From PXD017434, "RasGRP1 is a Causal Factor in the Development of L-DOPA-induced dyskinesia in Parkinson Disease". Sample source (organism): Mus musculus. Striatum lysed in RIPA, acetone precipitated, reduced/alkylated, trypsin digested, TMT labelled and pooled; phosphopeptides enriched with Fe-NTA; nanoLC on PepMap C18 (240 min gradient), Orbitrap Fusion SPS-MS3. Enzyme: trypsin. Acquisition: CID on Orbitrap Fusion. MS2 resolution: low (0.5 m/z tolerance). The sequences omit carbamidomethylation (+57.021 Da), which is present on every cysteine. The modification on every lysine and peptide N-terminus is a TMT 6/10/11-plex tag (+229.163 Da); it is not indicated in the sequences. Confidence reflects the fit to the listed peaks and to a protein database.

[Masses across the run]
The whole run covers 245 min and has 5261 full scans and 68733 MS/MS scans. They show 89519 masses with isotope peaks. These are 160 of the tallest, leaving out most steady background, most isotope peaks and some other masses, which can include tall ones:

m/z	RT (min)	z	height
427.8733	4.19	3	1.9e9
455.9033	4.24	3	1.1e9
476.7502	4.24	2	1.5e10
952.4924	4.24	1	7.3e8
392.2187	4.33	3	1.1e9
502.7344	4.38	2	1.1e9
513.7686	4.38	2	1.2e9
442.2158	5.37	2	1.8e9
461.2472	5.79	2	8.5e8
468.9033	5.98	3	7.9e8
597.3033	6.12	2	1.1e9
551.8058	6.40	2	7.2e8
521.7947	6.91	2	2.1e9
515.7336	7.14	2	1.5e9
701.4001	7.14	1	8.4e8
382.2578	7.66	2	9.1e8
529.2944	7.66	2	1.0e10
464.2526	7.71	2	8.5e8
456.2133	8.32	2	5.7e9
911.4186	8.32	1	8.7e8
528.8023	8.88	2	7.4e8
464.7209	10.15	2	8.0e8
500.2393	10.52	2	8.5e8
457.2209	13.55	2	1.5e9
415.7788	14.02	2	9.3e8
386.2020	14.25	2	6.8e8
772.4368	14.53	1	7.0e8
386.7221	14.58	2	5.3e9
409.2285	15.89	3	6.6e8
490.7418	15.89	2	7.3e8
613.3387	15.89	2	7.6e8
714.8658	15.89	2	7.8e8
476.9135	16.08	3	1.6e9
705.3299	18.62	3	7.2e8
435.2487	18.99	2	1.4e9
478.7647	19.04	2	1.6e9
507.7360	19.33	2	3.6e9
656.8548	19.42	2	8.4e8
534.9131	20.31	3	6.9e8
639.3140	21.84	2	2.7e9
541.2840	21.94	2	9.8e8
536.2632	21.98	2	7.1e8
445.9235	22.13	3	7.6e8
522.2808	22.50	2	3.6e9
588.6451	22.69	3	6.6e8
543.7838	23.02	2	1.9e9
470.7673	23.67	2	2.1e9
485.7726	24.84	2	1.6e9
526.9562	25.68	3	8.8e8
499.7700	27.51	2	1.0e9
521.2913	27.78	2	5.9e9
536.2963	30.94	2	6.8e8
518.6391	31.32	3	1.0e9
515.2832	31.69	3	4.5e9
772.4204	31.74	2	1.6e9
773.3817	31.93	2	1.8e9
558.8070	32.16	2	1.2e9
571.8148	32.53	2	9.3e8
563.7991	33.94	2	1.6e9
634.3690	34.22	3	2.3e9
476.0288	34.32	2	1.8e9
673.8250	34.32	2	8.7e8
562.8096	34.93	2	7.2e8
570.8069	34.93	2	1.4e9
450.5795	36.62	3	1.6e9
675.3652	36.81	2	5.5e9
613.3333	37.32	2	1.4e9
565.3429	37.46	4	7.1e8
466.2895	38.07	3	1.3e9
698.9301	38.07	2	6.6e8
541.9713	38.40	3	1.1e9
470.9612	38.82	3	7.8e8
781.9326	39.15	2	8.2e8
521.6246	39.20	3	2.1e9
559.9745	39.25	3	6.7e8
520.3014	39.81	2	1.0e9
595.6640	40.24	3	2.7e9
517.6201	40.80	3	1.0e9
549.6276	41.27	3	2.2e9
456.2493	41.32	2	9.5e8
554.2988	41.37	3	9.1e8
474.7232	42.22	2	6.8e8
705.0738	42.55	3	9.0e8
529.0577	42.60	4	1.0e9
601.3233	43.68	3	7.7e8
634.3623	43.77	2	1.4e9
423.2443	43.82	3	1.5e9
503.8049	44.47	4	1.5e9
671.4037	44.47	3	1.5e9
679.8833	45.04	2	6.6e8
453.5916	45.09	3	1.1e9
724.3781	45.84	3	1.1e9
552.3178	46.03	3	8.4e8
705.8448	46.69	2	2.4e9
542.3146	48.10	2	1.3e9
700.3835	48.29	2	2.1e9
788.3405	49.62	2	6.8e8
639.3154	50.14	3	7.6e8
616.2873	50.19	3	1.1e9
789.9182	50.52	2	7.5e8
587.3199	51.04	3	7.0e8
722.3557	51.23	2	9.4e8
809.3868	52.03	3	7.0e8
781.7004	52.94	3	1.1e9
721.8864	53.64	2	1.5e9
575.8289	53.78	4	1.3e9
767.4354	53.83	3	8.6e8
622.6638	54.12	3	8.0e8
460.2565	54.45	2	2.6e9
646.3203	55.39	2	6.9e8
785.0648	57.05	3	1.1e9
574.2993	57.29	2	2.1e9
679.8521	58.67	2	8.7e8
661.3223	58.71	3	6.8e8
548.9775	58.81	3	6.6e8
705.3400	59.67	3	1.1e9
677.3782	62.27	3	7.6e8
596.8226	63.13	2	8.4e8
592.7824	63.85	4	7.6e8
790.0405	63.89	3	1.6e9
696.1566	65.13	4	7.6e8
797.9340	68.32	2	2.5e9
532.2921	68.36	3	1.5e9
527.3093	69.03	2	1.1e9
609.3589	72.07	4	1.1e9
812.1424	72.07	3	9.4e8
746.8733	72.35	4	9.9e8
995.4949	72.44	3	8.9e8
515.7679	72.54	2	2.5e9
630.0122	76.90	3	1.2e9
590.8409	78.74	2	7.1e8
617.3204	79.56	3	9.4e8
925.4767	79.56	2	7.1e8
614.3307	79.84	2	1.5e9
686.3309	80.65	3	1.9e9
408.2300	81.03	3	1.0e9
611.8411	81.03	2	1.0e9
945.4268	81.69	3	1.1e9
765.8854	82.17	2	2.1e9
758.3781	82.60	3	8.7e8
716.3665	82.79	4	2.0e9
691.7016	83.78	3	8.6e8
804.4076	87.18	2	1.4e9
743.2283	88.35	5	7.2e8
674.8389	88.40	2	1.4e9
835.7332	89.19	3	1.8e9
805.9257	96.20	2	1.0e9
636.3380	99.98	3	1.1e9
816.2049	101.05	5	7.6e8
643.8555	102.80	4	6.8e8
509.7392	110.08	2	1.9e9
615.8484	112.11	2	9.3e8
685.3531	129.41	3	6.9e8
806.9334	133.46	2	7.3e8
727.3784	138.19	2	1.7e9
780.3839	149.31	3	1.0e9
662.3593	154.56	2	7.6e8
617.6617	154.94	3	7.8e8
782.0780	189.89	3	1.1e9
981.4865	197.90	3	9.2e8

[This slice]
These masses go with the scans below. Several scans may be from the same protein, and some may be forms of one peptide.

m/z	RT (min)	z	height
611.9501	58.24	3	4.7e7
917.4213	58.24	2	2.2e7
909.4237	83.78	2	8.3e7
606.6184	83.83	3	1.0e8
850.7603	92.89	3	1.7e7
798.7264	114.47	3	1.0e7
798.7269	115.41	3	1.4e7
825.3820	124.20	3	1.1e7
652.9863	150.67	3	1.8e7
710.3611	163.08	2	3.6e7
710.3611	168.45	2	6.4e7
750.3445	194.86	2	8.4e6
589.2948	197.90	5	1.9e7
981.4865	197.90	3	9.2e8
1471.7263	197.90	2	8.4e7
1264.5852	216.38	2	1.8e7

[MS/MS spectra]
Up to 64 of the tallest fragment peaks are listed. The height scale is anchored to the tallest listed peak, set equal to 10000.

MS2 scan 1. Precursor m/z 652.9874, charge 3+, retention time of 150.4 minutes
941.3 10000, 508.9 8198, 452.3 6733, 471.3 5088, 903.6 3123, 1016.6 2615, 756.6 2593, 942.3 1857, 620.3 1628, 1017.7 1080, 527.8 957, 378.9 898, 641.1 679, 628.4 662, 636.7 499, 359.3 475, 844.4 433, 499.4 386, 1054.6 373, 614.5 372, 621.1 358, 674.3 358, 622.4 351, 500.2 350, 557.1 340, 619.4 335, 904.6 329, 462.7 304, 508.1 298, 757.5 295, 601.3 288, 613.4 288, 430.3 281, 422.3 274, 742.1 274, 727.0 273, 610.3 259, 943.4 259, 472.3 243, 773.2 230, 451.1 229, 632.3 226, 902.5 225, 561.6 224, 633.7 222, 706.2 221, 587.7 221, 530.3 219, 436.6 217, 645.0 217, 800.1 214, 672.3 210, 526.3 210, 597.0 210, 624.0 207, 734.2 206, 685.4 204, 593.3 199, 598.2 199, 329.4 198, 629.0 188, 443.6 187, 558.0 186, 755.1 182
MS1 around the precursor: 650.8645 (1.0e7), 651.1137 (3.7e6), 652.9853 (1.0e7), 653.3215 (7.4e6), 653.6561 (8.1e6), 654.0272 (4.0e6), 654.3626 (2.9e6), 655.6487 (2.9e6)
Putative IDs: {"LSSPAAFLPACSS(ph)PSR": "fairly confident, 90%"}
From: C2 domain-containing protein 5 (C2cd5, A0A0N4SW93)
Annotation: [(359.3, "y3"), (378.9, "b6 2+"), (422.3, "y8-H3PO4 2+"), (430.3, "b2"), (452.3, "b7 2+"), (471.3, "y8 2+"), (508.9, "b8 2+"), (526.3, "y4"), (527.8, "y9 2+"), (601.3, "y10 2+"), (613.4, "y5"), (614.5, "b4"), (620.3, "p-H3PO4 3+"), (685.4, "b5"), (756.6, "b6"), (757.5, "b6 13C"), (844.4, "y7"), (903.6, "b7"), (904.6, "b7 13C"), (941.3, "y8"), (942.3, "y8 13C"), (1016.6, "b8"), (1017.7, "b8 13C"), (1054.6, "y9")]

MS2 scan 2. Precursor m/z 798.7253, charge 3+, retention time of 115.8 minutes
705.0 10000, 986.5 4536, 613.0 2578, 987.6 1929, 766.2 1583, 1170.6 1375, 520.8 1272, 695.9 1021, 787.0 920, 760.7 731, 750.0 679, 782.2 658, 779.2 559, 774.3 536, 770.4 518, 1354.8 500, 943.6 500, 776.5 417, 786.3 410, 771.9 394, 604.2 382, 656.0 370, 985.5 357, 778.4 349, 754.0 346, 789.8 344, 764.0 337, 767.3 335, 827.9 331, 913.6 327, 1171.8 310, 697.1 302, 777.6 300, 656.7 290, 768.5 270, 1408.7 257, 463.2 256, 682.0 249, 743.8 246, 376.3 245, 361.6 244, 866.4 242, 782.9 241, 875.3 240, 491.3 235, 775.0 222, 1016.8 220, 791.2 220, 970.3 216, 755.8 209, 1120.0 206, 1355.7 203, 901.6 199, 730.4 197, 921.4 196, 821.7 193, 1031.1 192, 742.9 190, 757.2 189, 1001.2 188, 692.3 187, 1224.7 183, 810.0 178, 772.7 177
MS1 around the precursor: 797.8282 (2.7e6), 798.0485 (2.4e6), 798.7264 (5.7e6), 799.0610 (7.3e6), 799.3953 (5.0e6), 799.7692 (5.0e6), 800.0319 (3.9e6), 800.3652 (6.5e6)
Putative IDs: {"MGPSSSPIPSPSPS(ph)PTDSK": "fairly confident, 85%", "MGPSSSPIPSPSPSPT(ph)DSK": "doubtful, 5%"}
The site of the modification is ambiguous.
From: Protein kinase C gamma type (Prkcg, P63318)
Annotation (first sequence): [(376.3, "y1"), (520.8, "y7 2+"), (613.0, "y9 2+"), (656.0, "y11-H3PO4 2+"), (695.9, "y11-H2O 2+"), (705.0, "y11 2+"), (766.2, "p-H3PO4 3+"), (943.6, "y6"), (986.5, "b8"), (987.6, "b8 13C"), (1170.6, "b10"), (1171.8, "b10 13C"), (1224.7, "y9"), (1354.8, "b12"), (1355.7, "b12 13C"), (1408.7, "y11")]

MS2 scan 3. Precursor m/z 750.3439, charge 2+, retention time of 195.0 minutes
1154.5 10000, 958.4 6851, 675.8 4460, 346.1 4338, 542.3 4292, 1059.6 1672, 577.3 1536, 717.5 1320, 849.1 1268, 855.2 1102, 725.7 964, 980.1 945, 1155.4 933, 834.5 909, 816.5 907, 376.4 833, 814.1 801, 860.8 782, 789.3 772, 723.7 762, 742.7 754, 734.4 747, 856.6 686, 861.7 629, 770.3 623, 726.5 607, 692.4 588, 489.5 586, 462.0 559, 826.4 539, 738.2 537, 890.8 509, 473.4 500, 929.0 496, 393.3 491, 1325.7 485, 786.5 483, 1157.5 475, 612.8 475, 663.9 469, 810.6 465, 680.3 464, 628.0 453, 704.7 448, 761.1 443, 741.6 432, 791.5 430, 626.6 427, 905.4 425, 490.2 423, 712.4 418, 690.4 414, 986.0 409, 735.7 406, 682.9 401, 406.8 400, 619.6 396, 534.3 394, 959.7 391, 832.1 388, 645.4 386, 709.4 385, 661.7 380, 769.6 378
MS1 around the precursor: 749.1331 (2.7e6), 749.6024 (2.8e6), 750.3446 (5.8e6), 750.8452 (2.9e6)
Putative IDs: {"S(ph)PTS(ph)PVPVPVM": "leaning, 65%", "SPT(ph)S(ph)PVPVPVM": "doubtful, 20%"}
The site of the modification is ambiguous.
From: Protein kinase C gamma type (Prkcg, P63318)
Annotation (first sequence): [(346.1, "y3"), (542.3, "y5"), (577.3, "b3-H2O"), (734.4, "a4"), (905.4, "y8"), (958.4, "b6"), (1154.5, "b8"), (1155.4, "b8 13C")]

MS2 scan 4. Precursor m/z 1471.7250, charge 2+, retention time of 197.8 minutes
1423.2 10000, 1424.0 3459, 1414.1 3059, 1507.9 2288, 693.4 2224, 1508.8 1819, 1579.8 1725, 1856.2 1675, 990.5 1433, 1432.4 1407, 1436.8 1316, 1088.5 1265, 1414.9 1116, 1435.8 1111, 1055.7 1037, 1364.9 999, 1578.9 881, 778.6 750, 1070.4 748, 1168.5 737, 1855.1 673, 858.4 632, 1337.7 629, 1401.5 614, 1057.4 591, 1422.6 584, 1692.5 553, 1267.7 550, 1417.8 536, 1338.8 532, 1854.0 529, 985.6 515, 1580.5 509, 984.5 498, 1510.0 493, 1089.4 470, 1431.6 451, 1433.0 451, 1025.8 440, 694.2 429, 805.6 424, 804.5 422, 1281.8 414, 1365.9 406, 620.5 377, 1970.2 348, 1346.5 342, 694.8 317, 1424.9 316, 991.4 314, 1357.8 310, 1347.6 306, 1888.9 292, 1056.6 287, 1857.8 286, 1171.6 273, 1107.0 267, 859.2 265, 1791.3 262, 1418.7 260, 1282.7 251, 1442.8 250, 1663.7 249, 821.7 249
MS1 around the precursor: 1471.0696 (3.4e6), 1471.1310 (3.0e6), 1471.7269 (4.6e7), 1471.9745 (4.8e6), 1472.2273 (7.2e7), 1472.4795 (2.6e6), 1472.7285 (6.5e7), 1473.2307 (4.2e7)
Putative IDs: {"T(ph)FCGTPDYIAPEIIAYQPYGK": "tentative, 60%", "TFCGT(ph)PDYIAPEIIAYQPYGK": "doubtful, 35%"}
The site of the modification is ambiguous.
From: Protein kinase C gamma type (Prkcg, P63318) (or a close relative)
Annotation (first sequence): [(620.5, "b3-H3PO4"), (693.4, "y4"), (694.2, "y4 13C"), (778.6, "b5-H3PO4"), (804.5, "y5-NH3"), (821.7, "y5"), (858.4, "b5-H2O"), (859.2, "b5-H2O 13C"), (984.5, "y6"), (985.6, "y15 2+"), (990.5, "b7-H3PO4"), (991.4, "b7-H3PO4 13C"), (1055.7, "y7"), (1056.6, "y7 13C"), (1070.4, "b7-H2O"), (1088.5, "b7"), (1089.4, "b7 13C"), (1281.8, "y9"), (1282.7, "y9 13C"), (1337.7, "b10-H3PO4"), (1338.8, "b10-H3PO4 13C"), (1346.5, "b9-H2O"), (1347.6, "b9-H2O 13C"), (1364.9, "b9"), (1365.9, "b9 13C"), (1417.8, "b10-H2O"), (1418.7, "b10-H2O 13C"), (1423.2, "p-H3PO4 2+"), (1435.8, "b10"), (1507.9, "y11"), (1508.8, "y11 13C"), (1578.9, "y12"), (1855.1, "y14"), (1970.2, "y15")]

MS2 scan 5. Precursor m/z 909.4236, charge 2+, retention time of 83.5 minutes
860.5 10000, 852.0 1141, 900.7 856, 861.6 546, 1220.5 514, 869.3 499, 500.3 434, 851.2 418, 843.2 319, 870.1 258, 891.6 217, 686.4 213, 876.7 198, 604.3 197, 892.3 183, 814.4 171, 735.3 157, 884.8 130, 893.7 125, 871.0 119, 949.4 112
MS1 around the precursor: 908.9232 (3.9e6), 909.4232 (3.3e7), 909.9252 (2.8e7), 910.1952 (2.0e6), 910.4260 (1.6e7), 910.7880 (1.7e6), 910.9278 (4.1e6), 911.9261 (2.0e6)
Putative IDs: {"SNS(ph)WQGNMGGNK": "tentative, 55%", "S(ph)NSWQGNMGGNK": "tentative, 45%"}
The site of the modification is ambiguous.
From: Disintegrin and metalloproteinase domain-containing protein 22 (Adam22, Q9R1V6)
Annotation (first sequence): [(500.3, "b3-H3PO4"), (604.3, "y4"), (686.4, "b4-H3PO4"), (735.3, "y5"), (814.4, "b5-H3PO4"), (860.5, "p-H3PO4 2+"), (1220.5, "y9")]

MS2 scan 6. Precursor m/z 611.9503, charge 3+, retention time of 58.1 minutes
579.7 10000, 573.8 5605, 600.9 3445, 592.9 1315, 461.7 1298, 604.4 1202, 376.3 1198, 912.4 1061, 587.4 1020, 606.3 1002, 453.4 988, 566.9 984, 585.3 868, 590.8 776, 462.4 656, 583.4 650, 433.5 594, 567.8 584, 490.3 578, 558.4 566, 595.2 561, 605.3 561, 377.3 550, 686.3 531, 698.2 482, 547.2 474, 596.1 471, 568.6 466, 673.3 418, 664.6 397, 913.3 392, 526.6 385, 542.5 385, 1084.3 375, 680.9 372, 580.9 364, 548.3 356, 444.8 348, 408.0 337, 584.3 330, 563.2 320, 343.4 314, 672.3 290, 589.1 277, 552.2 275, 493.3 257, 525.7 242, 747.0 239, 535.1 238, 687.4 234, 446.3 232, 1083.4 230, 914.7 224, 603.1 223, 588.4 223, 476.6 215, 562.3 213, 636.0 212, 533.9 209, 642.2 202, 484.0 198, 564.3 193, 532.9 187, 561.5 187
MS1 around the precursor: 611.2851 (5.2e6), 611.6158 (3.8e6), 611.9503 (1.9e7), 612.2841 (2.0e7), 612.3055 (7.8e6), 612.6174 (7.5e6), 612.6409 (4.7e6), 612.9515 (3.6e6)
Putative IDs: {"SNS(ph)WQGNM(ox)GGNK": "leaning, 65%", "S(ph)NSWQGNM(ox)GGNK": "doubtful, 35%"}
The site of the modification is ambiguous.
From: Disintegrin and metalloproteinase domain-containing protein 22 (Adam22, Q9R1V6)
Annotation (first sequence): [(376.3, "y1"), (453.4, "y7-NH3 2+"), (461.7, "y7 2+"), (490.3, "y2"), (547.2, "y3"), (566.9, "b8-H3PO4 2+"), (579.7, "p-H3PO4 3+"), (587.4, "y4-NH3"), (588.4, "y4-NH3 13C"), (604.4, "y4"), (605.3, "y4 13C"), (606.3, "p-H2O 3+"), (686.3, "b4-H3PO4"), (687.4, "b4-H3PO4 13C"), (912.4, "b5"), (913.3, "b5 13C"), (1083.4, "b7")]

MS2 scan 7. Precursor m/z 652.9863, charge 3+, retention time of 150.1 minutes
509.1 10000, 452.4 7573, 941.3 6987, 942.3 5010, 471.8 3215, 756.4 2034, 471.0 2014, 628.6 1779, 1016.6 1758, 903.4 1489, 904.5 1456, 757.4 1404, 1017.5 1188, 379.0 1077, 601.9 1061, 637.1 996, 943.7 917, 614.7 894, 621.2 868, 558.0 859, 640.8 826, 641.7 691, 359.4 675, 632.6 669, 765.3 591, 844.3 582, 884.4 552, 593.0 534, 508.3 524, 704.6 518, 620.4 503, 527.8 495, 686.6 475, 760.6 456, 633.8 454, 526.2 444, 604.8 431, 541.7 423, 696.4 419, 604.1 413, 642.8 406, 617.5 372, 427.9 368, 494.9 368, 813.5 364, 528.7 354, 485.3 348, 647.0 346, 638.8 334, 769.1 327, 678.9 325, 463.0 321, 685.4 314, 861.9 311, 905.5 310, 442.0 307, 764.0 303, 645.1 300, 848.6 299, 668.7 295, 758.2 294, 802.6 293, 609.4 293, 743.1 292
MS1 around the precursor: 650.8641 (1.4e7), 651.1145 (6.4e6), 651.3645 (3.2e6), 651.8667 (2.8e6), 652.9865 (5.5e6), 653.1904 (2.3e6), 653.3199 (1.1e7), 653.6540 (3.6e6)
Same precursor as scan 1 and at about the same time. Recurring here: scan 1's b7 2+, b8, b8 2+, y4, y7, y8, y8 2+ and y9 2+.
Putative IDs: {"LSSPAAFLPACSS(ph)PSR": "fairly confident, 85%", "LSSPAAFLPACSSPS(ph)R": "doubtful, 10%"}
The site of the modification is ambiguous.
From: C2 domain-containing protein 5 (C2cd5, A0A0N4SW93)
Annotation (first sequence): [(452.4, "b7 2+"), (471.0, "y8 2+"), (509.1, "b8 2+"), (526.2, "y4"), (527.8, "y9 2+"), (637.1, "y11 2+"), (685.4, "b5"), (756.4, "b6"), (844.3, "y7"), (903.4, "b7"), (941.3, "y8"), (942.3, "y8 13C"), (1016.6, "b8"), (1017.5, "b8 13C")]

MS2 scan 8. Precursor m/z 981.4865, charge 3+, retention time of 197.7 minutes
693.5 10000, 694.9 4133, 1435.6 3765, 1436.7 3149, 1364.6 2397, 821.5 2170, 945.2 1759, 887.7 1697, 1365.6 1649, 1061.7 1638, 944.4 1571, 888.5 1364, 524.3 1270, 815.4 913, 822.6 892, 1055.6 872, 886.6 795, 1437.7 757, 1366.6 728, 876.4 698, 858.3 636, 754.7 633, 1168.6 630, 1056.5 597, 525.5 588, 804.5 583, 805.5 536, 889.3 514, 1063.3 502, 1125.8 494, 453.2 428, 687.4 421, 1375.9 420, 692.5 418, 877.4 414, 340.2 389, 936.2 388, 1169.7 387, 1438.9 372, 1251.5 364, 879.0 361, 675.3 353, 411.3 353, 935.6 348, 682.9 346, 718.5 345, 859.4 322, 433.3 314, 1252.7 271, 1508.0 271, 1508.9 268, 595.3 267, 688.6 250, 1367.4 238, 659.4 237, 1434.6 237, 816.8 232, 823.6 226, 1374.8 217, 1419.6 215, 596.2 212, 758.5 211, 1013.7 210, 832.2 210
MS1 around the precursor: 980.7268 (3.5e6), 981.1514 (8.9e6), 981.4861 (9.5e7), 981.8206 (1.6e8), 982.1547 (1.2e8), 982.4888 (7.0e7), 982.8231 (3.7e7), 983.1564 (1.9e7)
Putative IDs: {"TFCGT(ph)PDYIAPEIIAYQPYGK": "leaning, 75%", "T(ph)FCGTPDYIAPEIIAYQPYGK": "doubtful, 15%"}
The site of the modification is ambiguous.
From: Protein kinase C gamma type (Prkcg, P63318) (or a close relative)
Annotation (first sequence): [(411.3, "y5 2+"), (433.3, "y2"), (693.5, "y4"), (754.7, "y11 2+"), (804.5, "y5-NH3"), (821.5, "y5"), (822.6, "y5 13C"), (858.3, "b5-H2O"), (859.4, "b5-H2O 13C"), (876.4, "b5"), (877.4, "b5 13C"), (879.0, "b13-H2O 2+"), (887.7, "b13 2+"), (935.6, "b14-H2O 2+"), (944.4, "b14 2+"), (1055.6, "y7"), (1056.5, "y7 13C"), (1061.7, "b16 2+"), (1168.6, "y8"), (1169.7, "y8 13C"), (1251.5, "b8"), (1364.6, "b9"), (1365.6, "b9 13C"), (1434.6, "b11-H3PO4"), (1435.6, "b10"), (1436.7, "b10 13C")]

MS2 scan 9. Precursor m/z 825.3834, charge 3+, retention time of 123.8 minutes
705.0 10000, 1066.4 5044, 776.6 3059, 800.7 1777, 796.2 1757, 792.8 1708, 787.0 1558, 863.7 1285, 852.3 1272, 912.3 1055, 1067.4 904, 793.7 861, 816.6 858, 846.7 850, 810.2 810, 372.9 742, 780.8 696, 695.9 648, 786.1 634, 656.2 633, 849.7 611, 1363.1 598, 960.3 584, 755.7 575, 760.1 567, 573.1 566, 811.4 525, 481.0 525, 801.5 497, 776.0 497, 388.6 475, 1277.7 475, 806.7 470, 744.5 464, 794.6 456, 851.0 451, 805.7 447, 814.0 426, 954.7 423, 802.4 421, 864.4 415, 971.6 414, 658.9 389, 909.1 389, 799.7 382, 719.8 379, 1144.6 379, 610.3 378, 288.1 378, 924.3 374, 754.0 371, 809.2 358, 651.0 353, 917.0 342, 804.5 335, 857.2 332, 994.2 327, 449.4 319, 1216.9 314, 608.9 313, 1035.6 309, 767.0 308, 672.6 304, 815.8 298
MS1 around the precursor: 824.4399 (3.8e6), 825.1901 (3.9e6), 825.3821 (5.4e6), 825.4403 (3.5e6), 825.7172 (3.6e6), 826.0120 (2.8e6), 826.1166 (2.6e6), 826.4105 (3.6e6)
Putative IDs: {"MGPSSS(ph)PIPS(ph)PSPSPTDSK": "tentative, 40%", "MGPSS(ph)SPIPS(ph)PSPSPTDSK": "doubtful, 20%", "MGPS(ph)SSPIPS(ph)PSPSPTDSK": "doubtful, 15%", "MGPSSS(ph)PIPSPS(ph)PSPTDSK": "doubtful, 5%"}
The site of the modification is ambiguous.
From: Protein kinase C gamma type (Prkcg, P63318)
Annotation (first sequence): [(705.0, "y11 2+"), (776.6, "y5"), (792.8, "p-H3PO4 3+"), (800.7, "b14-H3PO4 2+ or y13-H2O 2+"), (810.2, "y13 2+"), (846.7, "y6-NH3"), (863.7, "y6"), (1066.4, "b8"), (1067.4, "b8 13C"), (1144.6, "y9")]

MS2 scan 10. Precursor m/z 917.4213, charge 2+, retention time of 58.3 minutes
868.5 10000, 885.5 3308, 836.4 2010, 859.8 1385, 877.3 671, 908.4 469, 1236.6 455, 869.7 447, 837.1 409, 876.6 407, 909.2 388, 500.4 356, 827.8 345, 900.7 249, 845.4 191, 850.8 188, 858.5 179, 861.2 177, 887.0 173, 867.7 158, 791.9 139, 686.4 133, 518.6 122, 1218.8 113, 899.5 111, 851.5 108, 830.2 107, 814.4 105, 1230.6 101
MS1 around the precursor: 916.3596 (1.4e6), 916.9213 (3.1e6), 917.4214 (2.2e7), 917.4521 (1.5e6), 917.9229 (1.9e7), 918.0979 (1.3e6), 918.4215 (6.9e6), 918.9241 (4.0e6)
Putative IDs: {"SNS(ph)WQGNM(ox)GGNK": "tentative, 50%", "S(ph)NSWQGNM(ox)GGNK": "tentative, 40%"}
The site of the modification is ambiguous.
From: Disintegrin and metalloproteinase domain-containing protein 22 (Adam22, Q9R1V6)
Annotation (first sequence): [(500.4, "b3-H3PO4"), (686.4, "b4-H3PO4"), (814.4, "b5-H3PO4"), (868.5, "p-H3PO4 2+"), (908.4, "p-H2O 2+"), (1236.6, "y9")]

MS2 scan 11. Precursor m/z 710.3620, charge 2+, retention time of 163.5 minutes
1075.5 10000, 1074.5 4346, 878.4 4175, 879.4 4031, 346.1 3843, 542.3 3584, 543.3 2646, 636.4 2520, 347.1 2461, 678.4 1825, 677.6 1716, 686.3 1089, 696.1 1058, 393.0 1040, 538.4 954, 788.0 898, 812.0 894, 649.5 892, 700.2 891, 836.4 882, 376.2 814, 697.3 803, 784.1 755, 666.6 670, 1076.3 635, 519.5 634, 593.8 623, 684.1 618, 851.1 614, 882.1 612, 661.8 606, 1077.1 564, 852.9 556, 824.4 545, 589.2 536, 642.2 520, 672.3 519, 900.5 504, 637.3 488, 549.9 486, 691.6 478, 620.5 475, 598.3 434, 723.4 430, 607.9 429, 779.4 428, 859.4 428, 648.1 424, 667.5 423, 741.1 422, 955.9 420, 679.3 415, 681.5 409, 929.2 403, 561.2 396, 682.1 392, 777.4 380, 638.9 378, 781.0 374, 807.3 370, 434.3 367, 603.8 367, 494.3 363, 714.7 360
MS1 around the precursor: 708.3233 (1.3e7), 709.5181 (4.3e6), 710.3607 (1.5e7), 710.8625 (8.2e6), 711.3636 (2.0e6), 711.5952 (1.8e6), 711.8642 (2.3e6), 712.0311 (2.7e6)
Putative IDs: {"SPTS(ph)PVPVPVM": "leaning, 65%", "SPT(ph)SPVPVPVM": "doubtful, 5%", "S(ph)PTSPVPVPVM": "doubtful, 5%"}
The site of the modification is ambiguous.
From: Protein kinase C gamma type (Prkcg, P63318), if the peptide is right
Annotation (first sequence): [(346.1, "y3"), (542.3, "y5"), (681.5, "b5-H3PO4"), (682.1, "b4"), (779.4, "b5"), (807.3, "y8-H3PO4"), (878.4, "b6"), (1074.5, "b8")]

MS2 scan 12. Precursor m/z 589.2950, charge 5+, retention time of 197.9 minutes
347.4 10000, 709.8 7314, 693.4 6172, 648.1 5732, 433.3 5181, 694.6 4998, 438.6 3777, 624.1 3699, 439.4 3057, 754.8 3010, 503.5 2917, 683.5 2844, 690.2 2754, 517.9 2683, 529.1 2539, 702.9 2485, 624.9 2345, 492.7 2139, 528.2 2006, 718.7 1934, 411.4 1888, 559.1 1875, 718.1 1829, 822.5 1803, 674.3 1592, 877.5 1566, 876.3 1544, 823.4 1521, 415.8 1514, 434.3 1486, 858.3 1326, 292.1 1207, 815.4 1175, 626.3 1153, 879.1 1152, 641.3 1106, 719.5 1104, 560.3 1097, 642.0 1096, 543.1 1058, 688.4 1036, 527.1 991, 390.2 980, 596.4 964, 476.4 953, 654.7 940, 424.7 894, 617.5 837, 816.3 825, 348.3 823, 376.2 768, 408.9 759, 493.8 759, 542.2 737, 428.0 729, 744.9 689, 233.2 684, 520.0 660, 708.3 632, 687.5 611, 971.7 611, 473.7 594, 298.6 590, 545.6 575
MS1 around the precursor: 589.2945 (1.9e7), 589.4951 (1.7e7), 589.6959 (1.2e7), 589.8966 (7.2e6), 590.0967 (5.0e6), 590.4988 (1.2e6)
Putative IDs: {"TFCGT(ph)PDYIAPEIIAYQPYGK": "leaning, 70%", "TFCGTPDY(ph)IAPEIIAYQPYGK": "doubtful, 20%", "T(ph)FCGTPDYIAPEIIAYQPYGK": "doubtful, 10%"}
The site of the modification is ambiguous.
From: Protein kinase C gamma type (Prkcg, P63318) (or a close relative)
Annotation (first sequence): [(298.6, "y3 2+"), (347.4, "y4 2+"), (376.2, "y1"), (411.4, "y5 2+"), (433.3, "y2"), (434.3, "y2 13C"), (492.7, "y6 2+"), (596.4, "y3"), (641.3, "y9 2+"), (693.4, "y4"), (718.7, "b10 2+"), (754.8, "y11 2+"), (822.5, "b12-H2O 2+"), (858.3, "b5-H2O"), (876.3, "b5"), (879.1, "b13-H2O 2+")]

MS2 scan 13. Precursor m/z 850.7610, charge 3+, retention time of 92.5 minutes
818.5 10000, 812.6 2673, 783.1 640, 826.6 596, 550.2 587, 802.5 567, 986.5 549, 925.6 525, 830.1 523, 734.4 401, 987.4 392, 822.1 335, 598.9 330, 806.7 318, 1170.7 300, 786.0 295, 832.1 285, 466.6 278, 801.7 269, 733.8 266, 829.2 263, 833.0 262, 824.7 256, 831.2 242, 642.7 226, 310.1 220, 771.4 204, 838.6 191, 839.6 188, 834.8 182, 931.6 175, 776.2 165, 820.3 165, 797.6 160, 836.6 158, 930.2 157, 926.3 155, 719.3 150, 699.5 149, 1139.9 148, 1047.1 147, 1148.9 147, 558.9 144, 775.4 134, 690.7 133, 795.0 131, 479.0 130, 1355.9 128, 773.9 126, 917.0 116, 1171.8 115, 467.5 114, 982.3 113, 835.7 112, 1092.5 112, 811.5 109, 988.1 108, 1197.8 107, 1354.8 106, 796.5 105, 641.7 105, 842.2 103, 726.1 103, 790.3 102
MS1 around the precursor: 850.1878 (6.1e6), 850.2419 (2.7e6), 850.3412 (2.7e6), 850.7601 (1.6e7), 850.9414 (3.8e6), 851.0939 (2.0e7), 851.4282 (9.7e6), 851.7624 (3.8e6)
Relative to scan 2, the neutral mass is about 156.11 Da heavier. The peaks in common include scan 2's b8 and b10. Moved by the same mass, divided by the ion's charge: that scan's y7 2+ to 598.9 (y8 2+ here), y11 2+ to 783.1 (y12 2+ here).
Putative IDs: {"MGPSSSPIPSPSPS(ph)PTDSKR": "leaning, 80%", "MGPSSSPIPSPS(ph)PSPTDSKR": "doubtful, 15%"}
The site of the modification is ambiguous.
From: Protein kinase C gamma type (Prkcg, P63318)
Annotation (first sequence): [(598.9, "y8 2+"), (733.8, "y12-H3PO4 2+"), (783.1, "y12 2+"), (818.5, "p-H3PO4 3+"), (986.5, "b8"), (987.4, "b8 13C"), (1170.7, "b10"), (1171.8, "b10 13C")]

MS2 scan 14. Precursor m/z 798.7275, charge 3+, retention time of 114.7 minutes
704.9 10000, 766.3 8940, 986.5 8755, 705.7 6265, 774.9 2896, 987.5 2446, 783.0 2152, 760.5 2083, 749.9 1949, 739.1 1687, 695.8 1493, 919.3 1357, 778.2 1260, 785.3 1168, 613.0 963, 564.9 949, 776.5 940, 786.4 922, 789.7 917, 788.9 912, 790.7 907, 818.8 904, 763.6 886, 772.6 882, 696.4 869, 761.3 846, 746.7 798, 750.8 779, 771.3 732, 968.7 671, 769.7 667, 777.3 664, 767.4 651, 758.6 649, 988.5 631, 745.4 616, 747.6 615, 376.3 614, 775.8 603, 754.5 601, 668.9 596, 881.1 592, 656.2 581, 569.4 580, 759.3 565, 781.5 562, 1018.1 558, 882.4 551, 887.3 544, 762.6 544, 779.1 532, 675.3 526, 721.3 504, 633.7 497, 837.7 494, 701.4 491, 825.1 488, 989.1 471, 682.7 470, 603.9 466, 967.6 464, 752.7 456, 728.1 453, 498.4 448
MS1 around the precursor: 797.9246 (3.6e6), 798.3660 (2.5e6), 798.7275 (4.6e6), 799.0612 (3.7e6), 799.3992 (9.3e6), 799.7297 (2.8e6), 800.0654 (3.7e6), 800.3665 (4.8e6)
Putative IDs: {"MGPSSSPIPSPS(ph)PSPTDSK": "tentative, 45%", "MGPSSSPIPSPSPS(ph)PTDSK": "doubtful, 20%", "MGPSSSPIPS(ph)PSPSPTDSK": "doubtful, 15%", "MGPSSSPIPSPSPSPTDS(ph)K": "doubtful, 5%"}
The site of the modification is ambiguous.
From: Protein kinase C gamma type (Prkcg, P63318)
Annotation (first sequence): [(376.3, "y1"), (613.0, "y9 2+"), (668.9, "b12-H3PO4 2+"), (704.9, "y11 2+"), (766.3, "p-H3PO4 3+"), (776.5, "y5 or b6"), (986.5, "b8"), (987.5, "b8 13C"), (989.1, "y17 2+")]

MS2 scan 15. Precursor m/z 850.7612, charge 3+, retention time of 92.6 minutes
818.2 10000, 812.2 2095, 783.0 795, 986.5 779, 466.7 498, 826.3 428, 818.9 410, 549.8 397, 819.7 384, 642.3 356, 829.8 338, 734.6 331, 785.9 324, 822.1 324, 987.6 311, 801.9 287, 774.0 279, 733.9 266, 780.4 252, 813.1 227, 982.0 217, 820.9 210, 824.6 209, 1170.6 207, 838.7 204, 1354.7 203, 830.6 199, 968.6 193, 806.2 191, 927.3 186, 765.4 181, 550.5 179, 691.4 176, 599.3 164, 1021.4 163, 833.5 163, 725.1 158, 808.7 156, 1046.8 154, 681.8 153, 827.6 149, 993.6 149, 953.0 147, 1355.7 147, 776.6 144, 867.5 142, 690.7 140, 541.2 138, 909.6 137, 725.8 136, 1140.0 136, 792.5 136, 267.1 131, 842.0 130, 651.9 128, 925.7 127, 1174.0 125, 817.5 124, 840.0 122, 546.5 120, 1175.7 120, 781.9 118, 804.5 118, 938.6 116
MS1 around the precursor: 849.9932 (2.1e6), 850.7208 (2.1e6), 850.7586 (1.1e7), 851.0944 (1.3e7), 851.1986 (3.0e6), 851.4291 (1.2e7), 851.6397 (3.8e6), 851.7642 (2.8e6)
Relative to scan 2, the neutral mass is about 156.11 Da heavier. Shared peaks include that scan's b8, b10 and b12. Moved by the same mass, divided by the ion's charge: scan 2's y11 2+ to 783.0 (y12 2+ here).
Putative IDs: {"MGPSSSPIPSPSPS(ph)PTDSKR": "fairly confident, 85%"}
From: Protein kinase C gamma type (Prkcg, P63318)
Annotation: [(466.7, "y6 2+"), (549.8, "y8-H3PO4 2+"), (733.9, "y12-H3PO4 2+"), (774.0, "y12-H2O 2+"), (783.0, "y12 2+"), (818.2, "p-H3PO4 3+"), (986.5, "b8"), (987.6, "b8 13C"), (1170.6, "b10"), (1354.7, "b12"), (1355.7, "b12 13C")]

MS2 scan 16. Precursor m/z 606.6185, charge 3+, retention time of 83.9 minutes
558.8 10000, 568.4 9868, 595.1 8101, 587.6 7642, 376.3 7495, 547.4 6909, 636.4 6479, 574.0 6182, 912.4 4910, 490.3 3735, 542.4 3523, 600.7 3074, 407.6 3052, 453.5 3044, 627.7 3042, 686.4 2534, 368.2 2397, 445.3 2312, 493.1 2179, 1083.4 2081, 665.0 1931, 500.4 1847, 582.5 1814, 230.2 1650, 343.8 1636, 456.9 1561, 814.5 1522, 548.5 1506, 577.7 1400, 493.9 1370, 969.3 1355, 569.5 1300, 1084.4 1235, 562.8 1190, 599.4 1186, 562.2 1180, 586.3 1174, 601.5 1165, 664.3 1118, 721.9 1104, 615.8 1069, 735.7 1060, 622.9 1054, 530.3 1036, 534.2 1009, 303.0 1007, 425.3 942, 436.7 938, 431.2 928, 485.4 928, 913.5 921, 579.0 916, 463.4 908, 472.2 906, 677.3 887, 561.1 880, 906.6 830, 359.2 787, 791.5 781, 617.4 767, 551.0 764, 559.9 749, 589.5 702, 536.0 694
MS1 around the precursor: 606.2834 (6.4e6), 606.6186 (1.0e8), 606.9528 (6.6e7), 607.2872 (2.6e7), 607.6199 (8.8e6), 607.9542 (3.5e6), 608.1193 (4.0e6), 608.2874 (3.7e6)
Putative IDs: {"SNS(ph)WQGNMGGNK": "leaning, 70%", "S(ph)NSWQGNMGGNK": "doubtful, 25%"}
The site of the modification is ambiguous.
From: Disintegrin and metalloproteinase domain-containing protein 22 (Adam22, Q9R1V6)
Annotation (first sequence): [(368.2, "y5 2+"), (376.3, "y1"), (425.3, "y6 2+"), (431.2, "b2"), (436.7, "b6-H3PO4 2+"), (453.5, "y7 2+"), (485.4, "b6 2+"), (490.3, "y2"), (530.3, "y3-NH3"), (542.4, "b7 2+"), (547.4, "y3"), (548.5, "y3 13C"), (558.8, "b8-H3PO4 2+"), (574.0, "p-H3PO4 3+"), (586.3, "y4-H2O"), (587.6, "b9-H3PO4 2+"), (600.7, "p-H2O 3+"), (615.8, "b10-H3PO4 2+"), (636.4, "b9 2+"), (665.0, "b10 2+"), (686.4, "b4-H3PO4"), (721.9, "b11 2+"), (906.6, "y7"), (912.4, "b5"), (913.5, "b5 13C"), (969.3, "b6"), (1083.4, "b7"), (1084.4, "b7 13C")]

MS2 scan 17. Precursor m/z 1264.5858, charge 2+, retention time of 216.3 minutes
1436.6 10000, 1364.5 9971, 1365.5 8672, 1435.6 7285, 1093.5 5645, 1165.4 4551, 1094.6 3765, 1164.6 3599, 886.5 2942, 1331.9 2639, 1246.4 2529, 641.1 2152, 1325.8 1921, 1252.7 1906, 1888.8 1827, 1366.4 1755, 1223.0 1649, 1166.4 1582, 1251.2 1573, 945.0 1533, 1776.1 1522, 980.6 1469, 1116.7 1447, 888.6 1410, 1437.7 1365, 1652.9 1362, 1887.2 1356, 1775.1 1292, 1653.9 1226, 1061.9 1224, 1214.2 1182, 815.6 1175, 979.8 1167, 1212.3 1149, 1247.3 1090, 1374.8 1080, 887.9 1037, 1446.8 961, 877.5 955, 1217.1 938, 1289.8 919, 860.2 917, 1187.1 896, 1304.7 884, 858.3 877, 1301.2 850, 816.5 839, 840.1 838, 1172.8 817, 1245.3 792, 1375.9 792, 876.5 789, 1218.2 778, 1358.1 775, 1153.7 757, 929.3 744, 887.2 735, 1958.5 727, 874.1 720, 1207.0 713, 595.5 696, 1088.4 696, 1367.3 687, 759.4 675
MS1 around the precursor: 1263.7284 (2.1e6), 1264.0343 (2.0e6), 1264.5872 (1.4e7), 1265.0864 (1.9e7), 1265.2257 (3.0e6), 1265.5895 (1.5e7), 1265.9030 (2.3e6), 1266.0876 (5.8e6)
Putative IDs: {"TFCGT(ph)PDYIAPEIIAYQPY": "leaning, 65%"}
From: Protein kinase C gamma type (Prkcg, P63318) (or a close relative), if the peptide is right
Annotation: [(641.1, "y5"), (858.3, "b5-H2O"), (876.5, "b5"), (1088.4, "b7"), (1093.5, "y9"), (1094.6, "y9 13C"), (1153.7, "b8-H3PO4"), (1164.6, "y10"), (1364.5, "b9"), (1365.5, "b9 13C"), (1435.6, "b10")]

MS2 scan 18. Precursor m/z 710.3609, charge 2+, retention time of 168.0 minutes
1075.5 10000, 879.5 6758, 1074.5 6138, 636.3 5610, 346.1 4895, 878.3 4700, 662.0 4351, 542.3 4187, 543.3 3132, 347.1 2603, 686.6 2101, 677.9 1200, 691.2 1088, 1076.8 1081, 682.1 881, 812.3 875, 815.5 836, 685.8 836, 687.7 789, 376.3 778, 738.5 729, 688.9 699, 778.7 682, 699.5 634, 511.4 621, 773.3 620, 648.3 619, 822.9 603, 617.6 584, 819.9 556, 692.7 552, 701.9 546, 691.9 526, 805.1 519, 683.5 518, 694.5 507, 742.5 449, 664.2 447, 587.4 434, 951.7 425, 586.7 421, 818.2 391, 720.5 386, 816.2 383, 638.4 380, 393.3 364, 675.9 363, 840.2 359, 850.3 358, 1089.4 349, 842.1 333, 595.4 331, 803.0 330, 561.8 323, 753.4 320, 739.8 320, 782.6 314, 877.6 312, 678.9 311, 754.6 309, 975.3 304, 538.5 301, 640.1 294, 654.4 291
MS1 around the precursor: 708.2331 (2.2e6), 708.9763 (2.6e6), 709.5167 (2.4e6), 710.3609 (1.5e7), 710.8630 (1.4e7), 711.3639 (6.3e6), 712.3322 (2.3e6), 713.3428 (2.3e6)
Putative IDs: {"SPTS(ph)PVPVPVM": "doubtful, 35%", "S(ph)PTSPVPVPVM": "doubtful, 30%", "SPT(ph)SPVPVPVM": "doubtful, 25%"}
The site of the modification is ambiguous.
From: Protein kinase C gamma type (Prkcg, P63318)
Annotation (first sequence): [(346.1, "y3"), (542.3, "y5"), (664.2, "b4-H2O"), (682.1, "b4"), (738.5, "y7"), (877.6, "b7-H3PO4"), (878.3, "b6"), (1074.5, "b8")]

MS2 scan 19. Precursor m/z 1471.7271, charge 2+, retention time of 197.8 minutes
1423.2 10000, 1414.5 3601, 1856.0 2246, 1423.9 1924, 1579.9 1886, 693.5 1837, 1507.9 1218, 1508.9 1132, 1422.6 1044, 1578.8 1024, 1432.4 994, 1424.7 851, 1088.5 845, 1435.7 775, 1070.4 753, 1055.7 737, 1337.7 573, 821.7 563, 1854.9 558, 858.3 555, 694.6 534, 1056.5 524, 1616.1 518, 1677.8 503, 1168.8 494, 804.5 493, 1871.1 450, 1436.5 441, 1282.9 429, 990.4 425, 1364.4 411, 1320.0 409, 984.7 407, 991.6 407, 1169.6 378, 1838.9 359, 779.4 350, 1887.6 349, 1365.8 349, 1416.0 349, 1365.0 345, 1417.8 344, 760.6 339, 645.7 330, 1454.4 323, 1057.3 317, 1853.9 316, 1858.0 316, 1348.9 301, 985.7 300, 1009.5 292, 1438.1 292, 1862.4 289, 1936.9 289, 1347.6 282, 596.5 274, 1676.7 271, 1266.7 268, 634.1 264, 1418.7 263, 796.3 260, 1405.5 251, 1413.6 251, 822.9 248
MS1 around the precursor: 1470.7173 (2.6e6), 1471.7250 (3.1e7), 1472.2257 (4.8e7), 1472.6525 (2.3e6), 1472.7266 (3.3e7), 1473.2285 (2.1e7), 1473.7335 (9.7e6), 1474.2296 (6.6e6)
Putative IDs: {"TFCGT(ph)PDYIAPEIIAYQPYGK": "leaning, 80%", "T(ph)FCGTPDYIAPEIIAYQPYGK": "doubtful, 15%"}
The site of the modification is ambiguous.
From: Protein kinase C gamma type (Prkcg, P63318) (or a close relative)
Annotation (first sequence): [(596.5, "y3"), (693.5, "y4"), (694.6, "y4 13C"), (804.5, "y5-NH3"), (858.3, "b5-H2O"), (984.7, "y6"), (990.4, "b7-H3PO4"), (1055.7, "y7"), (1056.5, "y7 13C"), (1070.4, "b7-H2O"), (1088.5, "b7"), (1168.8, "y8"), (1169.6, "y8 13C"), (1266.7, "b9-H3PO4"), (1337.7, "b10-H3PO4"), (1347.6, "b9-NH3"), (1417.8, "b10-H2O"), (1418.7, "b10-H2O 13C"), (1423.2, "p-H3PO4 2+"), (1435.7, "b10"), (1436.5, "b10 13C"), (1507.9, "y11"), (1508.9, "y11 13C"), (1578.8, "y12")]

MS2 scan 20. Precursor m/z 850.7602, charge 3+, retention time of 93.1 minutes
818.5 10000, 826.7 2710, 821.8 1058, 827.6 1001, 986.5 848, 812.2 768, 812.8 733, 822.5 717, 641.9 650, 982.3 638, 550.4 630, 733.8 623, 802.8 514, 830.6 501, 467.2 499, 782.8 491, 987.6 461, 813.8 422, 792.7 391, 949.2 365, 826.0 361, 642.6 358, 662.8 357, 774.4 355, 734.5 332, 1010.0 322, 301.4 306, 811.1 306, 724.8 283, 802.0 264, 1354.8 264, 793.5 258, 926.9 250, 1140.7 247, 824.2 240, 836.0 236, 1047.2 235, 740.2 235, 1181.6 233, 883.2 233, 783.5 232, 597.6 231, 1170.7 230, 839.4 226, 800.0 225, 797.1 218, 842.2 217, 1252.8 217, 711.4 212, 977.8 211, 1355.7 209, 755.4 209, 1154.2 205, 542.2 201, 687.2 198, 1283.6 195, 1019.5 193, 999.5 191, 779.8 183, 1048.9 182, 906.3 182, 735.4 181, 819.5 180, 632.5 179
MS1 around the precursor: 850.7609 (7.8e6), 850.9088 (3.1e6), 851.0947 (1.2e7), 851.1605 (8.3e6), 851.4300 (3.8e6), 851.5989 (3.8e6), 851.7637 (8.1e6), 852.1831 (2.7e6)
Putative IDs: {"MGPSSSPIPSPSPS(ph)PTDSKR": "tentative, 40%", "MGPSSSPIPSPS(ph)PSPTDSKR": "tentative, 40%"}
The site of the modification is ambiguous.
From: Protein kinase C gamma type (Prkcg, P63318), if the peptide is right
Annotation (first sequence): [(641.9, "y10-H3PO4 2+"), (818.5, "p-H3PO4 3+"), (986.5, "b8"), (987.6, "b8 13C"), (1170.7, "b10"), (1283.6, "y9"), (1354.8, "b12"), (1355.7, "b12 13C")]

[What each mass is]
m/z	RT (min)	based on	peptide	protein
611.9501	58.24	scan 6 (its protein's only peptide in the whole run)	SNS(ph)WQGNM(ox)GGNK (site uncertain)	Adam22 (rests on one peptide)
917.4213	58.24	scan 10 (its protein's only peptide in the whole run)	SNS(ph)WQGNM(ox)GGNK (site uncertain)	Adam22 (rests on one peptide)
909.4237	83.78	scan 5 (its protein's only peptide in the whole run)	SNS(ph)WQGNMGGNK (site uncertain)	Adam22 (rests on one peptide)
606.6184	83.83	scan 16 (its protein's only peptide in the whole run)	SNS(ph)WQGNMGGNK (site uncertain)	Adam22 (rests on one peptide)
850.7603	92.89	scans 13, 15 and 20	MGPSSSPIPSPSPS(ph)PTDSKR	Prkcg
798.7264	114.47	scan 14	MGPSSSPIPSPS(ph)PSPTDSK (site uncertain)	Prkcg
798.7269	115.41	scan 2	MGPSSSPIPSPSPS(ph)PTDSK (site uncertain)	Prkcg
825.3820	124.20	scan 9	MGPSSS(ph)PIPS(ph)PSPSPTDSK (site uncertain)	Prkcg
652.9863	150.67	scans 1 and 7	LSSPAAFLPACSS(ph)PSR	C2cd5
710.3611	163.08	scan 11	SPTS(ph)PVPVPVM (uncertain)	Prkcg, if the peptide is right
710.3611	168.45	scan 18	SPTS(ph)PVPVPVM (site uncertain)	Prkcg
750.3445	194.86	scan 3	S(ph)PTS(ph)PVPVPVM (site uncertain)	Prkcg
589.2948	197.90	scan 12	TFCGT(ph)PDYIAPEIIAYQPYGK (site uncertain)	Prkcg (or a close relative)
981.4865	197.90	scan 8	TFCGT(ph)PDYIAPEIIAYQPYGK (site uncertain)	Prkcg (or a close relative)
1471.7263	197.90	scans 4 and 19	TFCGT(ph)PDYIAPEIIAYQPYGK (site uncertain)	Prkcg (or a close relative)
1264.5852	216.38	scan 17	TFCGT(ph)PDYIAPEIIAYQPY (uncertain)	Prkcg (or a close relative), if the peptide is right

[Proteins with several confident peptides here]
- Scans 2, 3, 4, 8, 9, 12, 13, 14, 15, 18 and 19: 4 peptides of Protein kinase C gamma type (Prkcg, P63318). These scans cover residues 317-336, 514-534 and 687-697 of its 697 residues. 1 of the peptides could also come from a close relative. Scans 11, 17 and 20 may belong here too.